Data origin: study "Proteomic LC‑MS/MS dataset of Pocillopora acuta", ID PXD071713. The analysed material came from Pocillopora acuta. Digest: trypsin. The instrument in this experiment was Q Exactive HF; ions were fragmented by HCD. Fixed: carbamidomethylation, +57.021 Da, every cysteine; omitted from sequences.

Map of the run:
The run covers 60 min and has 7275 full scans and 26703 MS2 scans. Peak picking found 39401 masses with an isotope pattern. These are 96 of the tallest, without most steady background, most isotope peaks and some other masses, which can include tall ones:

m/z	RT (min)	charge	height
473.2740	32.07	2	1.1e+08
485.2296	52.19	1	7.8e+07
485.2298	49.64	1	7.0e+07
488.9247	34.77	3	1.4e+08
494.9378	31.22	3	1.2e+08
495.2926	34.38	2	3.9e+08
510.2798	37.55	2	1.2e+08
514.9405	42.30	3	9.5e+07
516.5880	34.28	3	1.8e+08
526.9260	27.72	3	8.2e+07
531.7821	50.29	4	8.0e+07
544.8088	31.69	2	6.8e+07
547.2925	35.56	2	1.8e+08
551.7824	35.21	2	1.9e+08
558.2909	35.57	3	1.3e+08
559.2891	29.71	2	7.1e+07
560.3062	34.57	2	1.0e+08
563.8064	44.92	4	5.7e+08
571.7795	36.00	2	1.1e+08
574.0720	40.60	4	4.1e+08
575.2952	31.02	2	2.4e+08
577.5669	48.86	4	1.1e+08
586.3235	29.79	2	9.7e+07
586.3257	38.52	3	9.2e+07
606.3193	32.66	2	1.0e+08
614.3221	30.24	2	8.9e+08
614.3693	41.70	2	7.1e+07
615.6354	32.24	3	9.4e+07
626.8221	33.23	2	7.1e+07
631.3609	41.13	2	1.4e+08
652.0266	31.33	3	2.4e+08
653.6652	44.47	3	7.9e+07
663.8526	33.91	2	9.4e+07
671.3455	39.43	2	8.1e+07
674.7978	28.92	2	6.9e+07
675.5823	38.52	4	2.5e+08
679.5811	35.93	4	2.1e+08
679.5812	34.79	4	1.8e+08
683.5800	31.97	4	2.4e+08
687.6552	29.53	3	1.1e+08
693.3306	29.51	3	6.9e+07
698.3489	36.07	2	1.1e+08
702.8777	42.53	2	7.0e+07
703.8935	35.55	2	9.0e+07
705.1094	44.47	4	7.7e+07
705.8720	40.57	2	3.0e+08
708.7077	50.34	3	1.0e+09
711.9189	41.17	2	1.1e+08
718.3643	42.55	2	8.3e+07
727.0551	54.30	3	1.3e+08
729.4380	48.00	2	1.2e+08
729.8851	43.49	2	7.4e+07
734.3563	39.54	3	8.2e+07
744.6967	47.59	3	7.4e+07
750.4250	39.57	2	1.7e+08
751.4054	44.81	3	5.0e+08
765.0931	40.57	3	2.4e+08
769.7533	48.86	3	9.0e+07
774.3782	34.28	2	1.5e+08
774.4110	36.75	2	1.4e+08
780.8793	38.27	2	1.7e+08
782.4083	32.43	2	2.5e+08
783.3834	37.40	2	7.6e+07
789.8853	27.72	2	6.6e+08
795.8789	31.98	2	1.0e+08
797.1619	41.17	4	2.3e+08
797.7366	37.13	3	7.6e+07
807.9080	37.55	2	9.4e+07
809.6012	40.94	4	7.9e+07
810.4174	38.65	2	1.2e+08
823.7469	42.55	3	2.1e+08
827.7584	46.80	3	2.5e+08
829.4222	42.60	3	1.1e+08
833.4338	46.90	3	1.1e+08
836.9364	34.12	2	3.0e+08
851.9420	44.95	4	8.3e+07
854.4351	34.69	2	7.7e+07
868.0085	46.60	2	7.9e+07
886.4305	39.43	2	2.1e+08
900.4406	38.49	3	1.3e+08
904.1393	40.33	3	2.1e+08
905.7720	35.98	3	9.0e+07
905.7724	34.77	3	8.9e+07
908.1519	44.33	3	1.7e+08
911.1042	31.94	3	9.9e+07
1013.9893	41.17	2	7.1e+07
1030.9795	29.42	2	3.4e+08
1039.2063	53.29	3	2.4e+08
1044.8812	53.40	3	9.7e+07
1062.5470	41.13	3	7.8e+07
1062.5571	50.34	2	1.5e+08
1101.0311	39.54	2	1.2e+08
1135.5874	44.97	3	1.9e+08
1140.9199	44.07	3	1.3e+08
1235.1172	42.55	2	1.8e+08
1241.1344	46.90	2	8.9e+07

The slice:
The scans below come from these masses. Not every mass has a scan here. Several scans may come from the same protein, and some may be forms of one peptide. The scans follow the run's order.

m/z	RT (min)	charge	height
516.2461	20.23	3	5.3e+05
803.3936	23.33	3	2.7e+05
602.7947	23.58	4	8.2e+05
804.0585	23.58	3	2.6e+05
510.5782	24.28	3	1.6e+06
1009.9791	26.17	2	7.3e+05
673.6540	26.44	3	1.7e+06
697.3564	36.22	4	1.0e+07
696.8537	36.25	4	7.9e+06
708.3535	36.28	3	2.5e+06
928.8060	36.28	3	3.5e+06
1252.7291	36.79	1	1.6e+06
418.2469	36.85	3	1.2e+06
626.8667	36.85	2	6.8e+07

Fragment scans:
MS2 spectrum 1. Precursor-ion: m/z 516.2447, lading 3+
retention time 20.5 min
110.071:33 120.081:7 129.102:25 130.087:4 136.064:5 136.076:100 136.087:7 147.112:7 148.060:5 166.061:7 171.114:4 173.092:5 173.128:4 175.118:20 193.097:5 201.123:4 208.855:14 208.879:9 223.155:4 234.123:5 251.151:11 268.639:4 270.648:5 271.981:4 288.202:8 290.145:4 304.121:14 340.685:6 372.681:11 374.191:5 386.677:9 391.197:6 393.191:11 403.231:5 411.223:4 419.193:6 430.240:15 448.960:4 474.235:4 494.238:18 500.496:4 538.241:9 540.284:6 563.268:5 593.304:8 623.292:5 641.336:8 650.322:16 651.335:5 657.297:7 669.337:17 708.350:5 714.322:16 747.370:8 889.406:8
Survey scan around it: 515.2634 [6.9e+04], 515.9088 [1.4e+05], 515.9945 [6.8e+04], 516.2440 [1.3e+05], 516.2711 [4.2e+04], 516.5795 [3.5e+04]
Fragment assignments: y1 +R 175.118; y3 +AM(ox) 393.191; y4 +T 494.238; y5 +Y 657.297; y6 +G 714.322; b2 +IH 251.151; b6 669.337; b8 +YG 889.406; y4-CH4SO 430.240; y5-CH4SO 593.304; y6-CH4SO 650.322; b6-H2O 651.335; a2 223.155; a6 641.336; int TA 173.092; int PTGY 419.193; immonium H 110.071; immonium Y 136.076
Candidate: IHPTGYYGYTAM(ox)R isolated at M+1
Match probability: 0.99

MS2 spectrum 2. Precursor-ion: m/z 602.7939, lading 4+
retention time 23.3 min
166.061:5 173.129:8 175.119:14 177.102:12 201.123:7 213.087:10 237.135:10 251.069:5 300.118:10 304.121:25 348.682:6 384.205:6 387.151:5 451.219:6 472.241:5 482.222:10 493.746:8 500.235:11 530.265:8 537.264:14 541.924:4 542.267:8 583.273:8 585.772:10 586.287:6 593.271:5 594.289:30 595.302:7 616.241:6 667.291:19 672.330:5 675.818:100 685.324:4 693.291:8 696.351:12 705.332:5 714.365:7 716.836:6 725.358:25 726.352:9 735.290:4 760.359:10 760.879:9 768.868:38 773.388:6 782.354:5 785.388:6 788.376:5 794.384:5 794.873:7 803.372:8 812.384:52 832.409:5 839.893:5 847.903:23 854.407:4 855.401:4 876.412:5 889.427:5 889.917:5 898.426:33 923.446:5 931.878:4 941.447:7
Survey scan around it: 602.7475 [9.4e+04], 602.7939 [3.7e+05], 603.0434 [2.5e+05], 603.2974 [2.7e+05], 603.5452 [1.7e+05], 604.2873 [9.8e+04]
Fragment assignments: y1 +R 175.119; y5 530.265; y8++ +HYR 493.746; y9++ +S 537.264; y10++ +N 594.289; y11++ +Y 675.818; y12++ +V 725.358; y13++ +S 768.868; y14++ +S 812.384; y14+++ 541.924; y15++ +A 847.903; y16++ +T 898.426; b5 500.235; b7 +IT 714.365; b20+++ 726.352; y7-NH3 832.409; y10-NH3++ 585.772; y12-NH3++ 716.836; y13-NH3++ 760.359; y14-H2O++ 803.372; y16-H2O++ 889.427; y16-NH3++ 889.917; b5-H2O 482.222; b6-H2O 595.302; b7-H2O 696.351; b10-H2O 941.447; a5 472.241; int SI-CO 173.129; int SI 201.123; int PD 213.087; int PDS 300.118; int PDSS 387.151
Candidate: IPDSSITASSVYNSHYRPSNGR
Match probability: 0.99

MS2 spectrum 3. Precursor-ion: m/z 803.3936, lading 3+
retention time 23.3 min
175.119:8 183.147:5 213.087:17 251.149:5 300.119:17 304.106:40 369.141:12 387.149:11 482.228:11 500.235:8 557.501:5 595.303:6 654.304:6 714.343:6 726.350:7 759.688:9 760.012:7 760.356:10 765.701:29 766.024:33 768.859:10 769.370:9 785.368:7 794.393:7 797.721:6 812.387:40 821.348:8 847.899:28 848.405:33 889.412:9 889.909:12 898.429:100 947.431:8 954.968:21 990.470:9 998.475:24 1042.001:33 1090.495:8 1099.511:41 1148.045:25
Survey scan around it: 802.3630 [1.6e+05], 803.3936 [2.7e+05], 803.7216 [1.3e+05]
Same neutral mass as scan 2, in a different charge state and at about the same time. The peaks in common include scan 2's b5, y1, y13++, y14++, y15++ and y16++.
Fragment assignments: y1 +R 175.119; y13++ 768.859; y14++ +S 812.387; y15++ +A 847.899; y16++ +T 898.429; y17++ +I 954.968; y18++ +S 998.475; y19++ +S 1042.001; y20++ +D 1099.511; y21++ +P 1148.045; b5 500.235; y13-NH3++ 760.356; y16-H2O++ 889.412; y16-NH3++ 889.909; y20-H2O++ 1090.495; b5-H2O 482.228; b6-H2O 595.303; a2 183.147; prec-NH3+++ 797.721; int PD 213.087; int PDS 300.119; int PDSS 387.149; y15++ M+1 848.405
Candidate: IPDSSITASSVYNSHYRPSNGR
Match probability: 0.90

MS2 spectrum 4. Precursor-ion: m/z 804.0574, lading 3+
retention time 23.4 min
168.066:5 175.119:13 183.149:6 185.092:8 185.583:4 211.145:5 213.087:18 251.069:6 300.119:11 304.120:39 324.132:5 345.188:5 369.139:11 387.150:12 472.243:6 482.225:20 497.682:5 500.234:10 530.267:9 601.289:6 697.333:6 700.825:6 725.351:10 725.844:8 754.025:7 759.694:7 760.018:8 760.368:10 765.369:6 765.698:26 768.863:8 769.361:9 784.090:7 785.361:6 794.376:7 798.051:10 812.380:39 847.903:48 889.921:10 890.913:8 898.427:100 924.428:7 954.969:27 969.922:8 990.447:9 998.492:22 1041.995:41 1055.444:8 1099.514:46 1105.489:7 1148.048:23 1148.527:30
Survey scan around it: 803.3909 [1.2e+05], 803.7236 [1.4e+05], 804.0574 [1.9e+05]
Fragment assignments: y1 +R 175.119; y5 530.267; y12++ 725.351; y13++ +S 768.863; y14++ +S 812.380; y15++ +A 847.903; y16++ +T 898.427; y17++ +I 954.969; y18++ +S 998.492; y19++ +S 1041.995; y20++ +D 1099.514; y21++ +P 1148.048; y21+++ 765.698; b2 +IP 211.145; b5 +DSS 500.234; y16-NH3++ 889.921; b5-H2O 482.225; a2 183.149; a5 472.243; int PS 185.092; int PD 213.087; int PDS 300.119; int PDSS 387.150; y13++ M+1 769.361
Candidate: IPDSSITASSVYNSHYRPSNGR isolated at M+2
Match probability: 0.99

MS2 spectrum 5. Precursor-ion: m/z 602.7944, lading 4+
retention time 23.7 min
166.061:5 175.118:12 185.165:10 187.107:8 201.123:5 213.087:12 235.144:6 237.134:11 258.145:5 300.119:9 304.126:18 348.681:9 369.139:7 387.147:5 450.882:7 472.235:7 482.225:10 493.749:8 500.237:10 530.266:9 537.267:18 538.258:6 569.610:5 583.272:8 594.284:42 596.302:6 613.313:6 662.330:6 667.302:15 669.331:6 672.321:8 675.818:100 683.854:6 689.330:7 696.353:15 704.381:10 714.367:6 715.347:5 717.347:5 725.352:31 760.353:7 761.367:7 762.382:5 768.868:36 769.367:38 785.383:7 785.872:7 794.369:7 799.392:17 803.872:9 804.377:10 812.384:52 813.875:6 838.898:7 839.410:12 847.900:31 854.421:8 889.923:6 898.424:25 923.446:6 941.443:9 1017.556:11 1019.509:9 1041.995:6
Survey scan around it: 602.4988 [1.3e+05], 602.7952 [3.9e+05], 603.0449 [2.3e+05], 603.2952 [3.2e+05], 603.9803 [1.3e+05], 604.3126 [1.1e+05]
The same precursor as scan 2 and at about the same time. Shared peaks include that scan's y9++, y10++, y11++, y12++, y13++, y14++, y15++ and y16++.
Fragment assignments: y1 +R 175.118; y5 530.266; y8++ +HYR 493.749; y9++ +S 537.267; y10++ +N 594.284; y11++ +Y 675.818; y11+++ 450.882; y12++ +V 725.352; y13++ +S 768.868; y14++ +S 812.384; y15++ +A 847.900; y16++ +T 898.424; y19++ +SSI 1041.995; b5 500.237; b6 +I 613.313; b7 +T 714.367; y6-NH3 669.331; y11-NH3++ 667.302; y13-NH3++ 760.353; y14-NH3++ 803.872; y15-H2O++ 838.898; y16-NH3++ 889.923; b5-H2O 482.225; b7-H2O 696.353; b9-H2O 854.421; b10-H2O 941.443; int SV 187.107; int SI 201.123; int PD 213.087; int PDS 300.119; y13++ M+1 769.367; y14-NH3++ M+1 804.377
Candidate: IPDSSITASSVYNSHYRPSNGR
Match probability: 0.99

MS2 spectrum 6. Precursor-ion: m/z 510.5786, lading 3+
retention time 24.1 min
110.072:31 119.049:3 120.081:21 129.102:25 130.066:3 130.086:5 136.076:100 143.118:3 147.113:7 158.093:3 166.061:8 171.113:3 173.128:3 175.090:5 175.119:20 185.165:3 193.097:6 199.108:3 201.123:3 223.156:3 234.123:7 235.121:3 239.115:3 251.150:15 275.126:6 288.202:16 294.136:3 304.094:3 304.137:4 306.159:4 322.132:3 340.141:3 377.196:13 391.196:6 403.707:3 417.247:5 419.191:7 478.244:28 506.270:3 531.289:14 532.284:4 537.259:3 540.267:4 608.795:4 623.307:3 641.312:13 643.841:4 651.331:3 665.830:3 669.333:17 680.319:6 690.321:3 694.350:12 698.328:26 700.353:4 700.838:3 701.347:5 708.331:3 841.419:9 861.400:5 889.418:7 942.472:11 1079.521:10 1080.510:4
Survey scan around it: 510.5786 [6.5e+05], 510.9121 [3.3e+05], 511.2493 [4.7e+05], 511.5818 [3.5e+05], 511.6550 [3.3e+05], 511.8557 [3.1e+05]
Fragment assignments: y1 +R 175.119; y2 +M 306.159; y3 +A 377.196; y4 +T 478.244; y5 +Y 641.312; y6 +G 698.328; b2 +IH 251.150; b5 +PTG 506.270; b6 +Y 669.333; b8 +YG 889.418; y1-NH3 158.093; y6-H2O 680.319; a2 223.156; int PT-CO 171.113; int PT 199.108; int HP 235.121; int PTGY 419.191; immonium H 110.072; immonium Y 136.076
Candidate: IHPTGYYGYTAMR
Match probability: 0.99

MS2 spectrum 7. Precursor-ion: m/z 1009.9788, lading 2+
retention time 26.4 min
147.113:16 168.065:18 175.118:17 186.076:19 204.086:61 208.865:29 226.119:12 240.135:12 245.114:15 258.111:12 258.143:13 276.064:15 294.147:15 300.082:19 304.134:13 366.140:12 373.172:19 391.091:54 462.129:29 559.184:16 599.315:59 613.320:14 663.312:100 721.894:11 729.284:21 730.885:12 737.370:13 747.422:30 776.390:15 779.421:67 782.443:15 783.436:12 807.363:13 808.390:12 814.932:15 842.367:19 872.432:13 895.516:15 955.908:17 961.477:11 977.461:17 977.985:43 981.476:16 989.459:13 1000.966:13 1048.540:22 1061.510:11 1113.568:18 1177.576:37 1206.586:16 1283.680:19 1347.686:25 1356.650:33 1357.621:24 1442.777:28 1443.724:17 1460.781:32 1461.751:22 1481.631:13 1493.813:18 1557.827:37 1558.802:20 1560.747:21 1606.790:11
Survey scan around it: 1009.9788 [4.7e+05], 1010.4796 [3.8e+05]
Fragment assignments: y1 +K 147.113; y2 +M(ox) 294.147; y6 663.312; y7 +I 776.390; y10 +SGK 1048.540; y11 +E 1177.576; y13 +GI 1347.686; y14 +L 1460.781; y14++ 730.885; y15 +P 1557.827; y15++ 779.421; y16++ +A 814.932; b2 +DC 276.064; b3 +D 391.091; b4 +A 462.129; b5 +P 559.184; b7 +LG 729.284; b8 +I 842.367; b13 1356.650; y6-CH4SO 599.315; y14-H2O 1442.777; y14-NH3 1443.724; y14-H2O++ 721.894; y15-CH4SO++ 747.422; prec-CH4SO++ 977.985; prec-H2O++ 1000.966
Candidate: DCDAPLGIESGKIPNSAM(ox)K
Match probability: 0.99

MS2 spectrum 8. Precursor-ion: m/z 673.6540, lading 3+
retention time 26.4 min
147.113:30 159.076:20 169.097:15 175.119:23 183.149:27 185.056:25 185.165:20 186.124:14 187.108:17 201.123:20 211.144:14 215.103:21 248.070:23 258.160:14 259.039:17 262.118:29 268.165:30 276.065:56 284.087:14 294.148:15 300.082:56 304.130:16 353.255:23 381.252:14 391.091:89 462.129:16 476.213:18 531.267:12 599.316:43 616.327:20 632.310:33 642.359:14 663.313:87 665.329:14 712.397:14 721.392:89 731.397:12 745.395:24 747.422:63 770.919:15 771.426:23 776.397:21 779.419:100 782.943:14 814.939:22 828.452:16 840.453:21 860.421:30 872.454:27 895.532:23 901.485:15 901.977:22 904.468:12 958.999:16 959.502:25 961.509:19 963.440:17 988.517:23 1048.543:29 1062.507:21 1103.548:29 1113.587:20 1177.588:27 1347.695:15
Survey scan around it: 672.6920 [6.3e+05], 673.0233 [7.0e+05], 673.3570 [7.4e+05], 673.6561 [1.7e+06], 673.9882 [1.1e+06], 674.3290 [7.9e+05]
Same neutral mass as scan 7, at another charge and at about the same time. Recurring here: that scan's y2, y6, y7, y10, y11, y13, y15++ and y16++.
Fragment assignments: y1 +K 147.113; y2 +M(ox) 294.148; y6 663.313; y7 +I 776.397; y9 +GK 961.509; y10 +S 1048.543; y11 +E 1177.588; y13 +GI 1347.695; y15++ +PL 779.419; y16++ +A 814.939; y17++ +D 872.454; b2 +DC 276.065; b3 +D 391.091; b4 +A 462.129; y6-CH4SO 599.316; y7-CH4SO 712.397; y11-CH4SO 1113.587; y15-CH4SO++ 747.422; y16-CH4SO++ 782.943; y17-CH4SO++ 840.453; a2 248.070; int PLG 268.165; int PLGI 381.252
Candidate: DCDAPLGIESGKIPNSAM(ox)K
Match probability: 0.99

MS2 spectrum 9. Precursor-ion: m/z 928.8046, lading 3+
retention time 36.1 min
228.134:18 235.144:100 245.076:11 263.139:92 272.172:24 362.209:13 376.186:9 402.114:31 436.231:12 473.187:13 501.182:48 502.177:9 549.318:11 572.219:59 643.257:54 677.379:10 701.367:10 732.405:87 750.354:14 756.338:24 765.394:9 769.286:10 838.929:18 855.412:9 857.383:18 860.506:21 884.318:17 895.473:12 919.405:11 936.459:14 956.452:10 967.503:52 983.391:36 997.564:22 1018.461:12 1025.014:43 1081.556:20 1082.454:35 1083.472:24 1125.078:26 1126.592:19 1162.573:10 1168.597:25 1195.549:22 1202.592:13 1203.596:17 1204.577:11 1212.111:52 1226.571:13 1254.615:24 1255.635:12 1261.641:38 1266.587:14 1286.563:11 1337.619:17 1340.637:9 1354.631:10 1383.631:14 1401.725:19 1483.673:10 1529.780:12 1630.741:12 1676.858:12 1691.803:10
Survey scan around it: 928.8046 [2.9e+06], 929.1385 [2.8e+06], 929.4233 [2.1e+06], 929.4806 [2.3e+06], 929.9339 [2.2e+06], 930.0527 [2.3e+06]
Fragment assignments: y2 +PR 272.172; y6 732.405; y7 +K 860.506; y8 +H 997.564; y9 +E 1126.592; y11 +FQ 1401.725; y11++ 701.367; y12 +Q 1529.780; y12++ 765.394; y13 +F 1676.858; y13++ 838.929; y14++ +L 895.473; y16++ +GS 967.503; y17++ +D 1025.014; y18++ +L 1081.556; y19++ +S 1125.078; y20++ +S 1168.597; y21++ +S 1212.111; y22++ +V 1261.641; b2 +YV 263.139; b3 +V 362.209; b12 1255.635; y4-NH3++ 228.134; y21-NH3++ 1203.596; a2 235.144
Candidate: YVVSSSLDGSLFQFQEHKPYTVPR
Match probability: 0.99
Probably mixed in: VQFEQCM(ox)ELQLFNR (2+), giving y3 436.231; y4 549.318; y9 1226.571; y10 1354.631; y11 1483.673; y12 1630.741

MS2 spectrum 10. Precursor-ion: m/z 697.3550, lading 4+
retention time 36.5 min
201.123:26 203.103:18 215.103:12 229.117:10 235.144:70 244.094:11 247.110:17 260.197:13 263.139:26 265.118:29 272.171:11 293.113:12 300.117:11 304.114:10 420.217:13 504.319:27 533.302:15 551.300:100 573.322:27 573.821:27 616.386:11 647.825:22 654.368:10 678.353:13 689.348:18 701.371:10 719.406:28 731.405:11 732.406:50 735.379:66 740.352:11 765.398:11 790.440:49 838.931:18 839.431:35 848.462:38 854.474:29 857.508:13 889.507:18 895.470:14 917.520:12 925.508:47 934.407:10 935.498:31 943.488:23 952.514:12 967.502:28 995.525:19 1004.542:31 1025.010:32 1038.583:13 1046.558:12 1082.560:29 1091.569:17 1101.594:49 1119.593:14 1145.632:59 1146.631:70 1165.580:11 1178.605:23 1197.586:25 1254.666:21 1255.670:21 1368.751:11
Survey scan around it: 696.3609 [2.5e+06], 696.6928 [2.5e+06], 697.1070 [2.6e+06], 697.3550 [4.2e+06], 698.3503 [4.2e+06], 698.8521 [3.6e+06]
Fragment assignments: y2 +PR 272.171; y6 732.406; y10 1254.666; y11++ +F 701.371; y12++ +Q 765.398; y13++ +F 838.931; y14++ +L 895.470; y16++ +GS 967.502; y17++ +D 1025.010; b2 +YV 263.139; a2 235.144; y13++ M+1 839.431; y10 M+1 1255.670
Candidate: YVVSSSLDGSLFQFQEHKPYTVPR isolated at M+2
Match probability: 0.90

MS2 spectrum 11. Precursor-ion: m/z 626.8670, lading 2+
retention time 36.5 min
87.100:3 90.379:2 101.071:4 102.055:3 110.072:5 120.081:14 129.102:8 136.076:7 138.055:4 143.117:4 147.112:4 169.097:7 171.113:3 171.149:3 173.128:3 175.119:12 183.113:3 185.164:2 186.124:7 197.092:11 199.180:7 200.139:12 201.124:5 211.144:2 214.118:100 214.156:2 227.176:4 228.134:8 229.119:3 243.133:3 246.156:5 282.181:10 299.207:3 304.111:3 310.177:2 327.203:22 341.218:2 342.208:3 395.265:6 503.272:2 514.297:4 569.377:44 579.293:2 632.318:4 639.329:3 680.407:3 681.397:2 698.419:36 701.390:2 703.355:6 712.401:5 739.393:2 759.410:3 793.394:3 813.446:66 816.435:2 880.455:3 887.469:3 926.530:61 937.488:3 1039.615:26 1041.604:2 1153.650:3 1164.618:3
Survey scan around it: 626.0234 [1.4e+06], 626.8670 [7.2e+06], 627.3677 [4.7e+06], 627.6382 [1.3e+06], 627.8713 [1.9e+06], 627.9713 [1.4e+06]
Fragment assignments: y1 +R 175.119; y2 +A 246.156; y5 +PII 569.377; y6 +E 698.419; y7 +D 813.446; y8 +L 926.530; y9 +I 1039.615; y10 +N 1153.650; b2 +VN 214.118; b3 +I 327.203; y6-H2O 680.407; y6-NH3 681.397; b2-NH3 197.092; b3-NH3 310.177; a2 186.124; a3 299.207; int IL-CO 199.180; int NI-CO 200.139; int LD-CO 201.124; int PI 211.144; int IL 227.176; int NI 228.134; int LD 229.119; int NIL 341.218; int PIIA 395.265; immonium E 102.055
Candidate: VNILDEPIIAR
Match probability: 0.99

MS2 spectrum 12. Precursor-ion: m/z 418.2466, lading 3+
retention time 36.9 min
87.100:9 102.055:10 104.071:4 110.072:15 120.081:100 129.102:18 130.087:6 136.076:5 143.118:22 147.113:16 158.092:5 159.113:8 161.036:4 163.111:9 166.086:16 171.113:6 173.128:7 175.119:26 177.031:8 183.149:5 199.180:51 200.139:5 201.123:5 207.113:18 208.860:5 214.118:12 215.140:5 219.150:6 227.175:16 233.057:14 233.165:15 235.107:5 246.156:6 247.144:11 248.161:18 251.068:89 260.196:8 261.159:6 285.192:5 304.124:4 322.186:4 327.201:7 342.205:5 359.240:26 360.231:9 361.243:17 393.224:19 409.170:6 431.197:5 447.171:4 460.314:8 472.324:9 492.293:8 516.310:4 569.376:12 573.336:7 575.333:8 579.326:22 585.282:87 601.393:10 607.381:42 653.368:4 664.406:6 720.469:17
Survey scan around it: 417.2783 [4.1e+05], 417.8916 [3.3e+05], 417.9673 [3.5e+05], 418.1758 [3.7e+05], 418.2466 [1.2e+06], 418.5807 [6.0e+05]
Same neutral mass as scan 11, at another charge and at about the same time. Shared peaks include that scan's b2, b3, y1, y2 and y5.
Fragment assignments: y1 +R 175.119; y2 +A 246.156; y3 +I 359.240; y4 +I 472.324; y5 +P 569.376; y5++ 285.192; b2 +VN 214.118; b3 +I 327.201; y1-NH3 158.092; immonium E 102.055
Candidate: VNILDEPIIAR
Match probability: 0.90
Probably mixed in: TSEELLSVAFR (3+), giving y2 322.186; y3 393.224; b4 447.171; y4 492.293; y5 579.326

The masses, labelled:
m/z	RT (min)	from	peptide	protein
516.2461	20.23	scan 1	IHPTGYYGYTAM(ox)R isolated at M+1	F5/8 type C domain-containing protein (A0AAU9WC68)
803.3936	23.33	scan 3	IPDSSITASSVYNSHYRPSNGR	F5/8 type C domain-containing protein (A0AAU9WC68)
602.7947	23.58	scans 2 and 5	IPDSSITASSVYNSHYRPSNGR	F5/8 type C domain-containing protein (A0AAU9WC68)
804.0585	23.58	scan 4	IPDSSITASSVYNSHYRPSNGR isolated at M+2	F5/8 type C domain-containing protein (A0AAU9WC68)
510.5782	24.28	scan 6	IHPTGYYGYTAMR	F5/8 type C domain-containing protein (A0AAU9WC68)
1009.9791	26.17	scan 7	DCDAPLGIESGKIPNSAM(ox)K	F5/8 type C domain-containing protein (A0AAU9WC68)
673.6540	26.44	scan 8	DCDAPLGIESGKIPNSAM(ox)K	F5/8 type C domain-containing protein (A0AAU9WC68)
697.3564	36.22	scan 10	YVVSSSLDGSLFQFQEHKPYTVPR isolated at M+2	F5/8 type C domain-containing protein (A0AAU9WC68)
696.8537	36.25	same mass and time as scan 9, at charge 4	YVVSSSLDGSLFQFQEHKPYTVPR	F5/8 type C domain-containing protein (A0AAU9WC68)
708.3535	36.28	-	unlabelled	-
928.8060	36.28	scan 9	YVVSSSLDGSLFQFQEHKPYTVPR	F5/8 type C domain-containing protein (A0AAU9WC68)
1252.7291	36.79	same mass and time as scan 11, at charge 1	VNILDEPIIAR	F5/8 type C domain-containing protein (A0AAU9WC68)
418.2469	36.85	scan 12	VNILDEPIIAR	F5/8 type C domain-containing protein (A0AAU9WC68)
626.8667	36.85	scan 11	VNILDEPIIAR	F5/8 type C domain-containing protein (A0AAU9WC68)

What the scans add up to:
- Scans 1, 2, 3, 4, 5, 6, 7, 8, 9, 10, 11 and 12: 5 peptides of F5/8 type C domain-containing protein (PMEA_00001637, A0AAU9WC68, Pocillopora meandrina). These scans cover residues 1-19, 80-103, 116-126, 130-142 and 171-192 of its 1774 residues.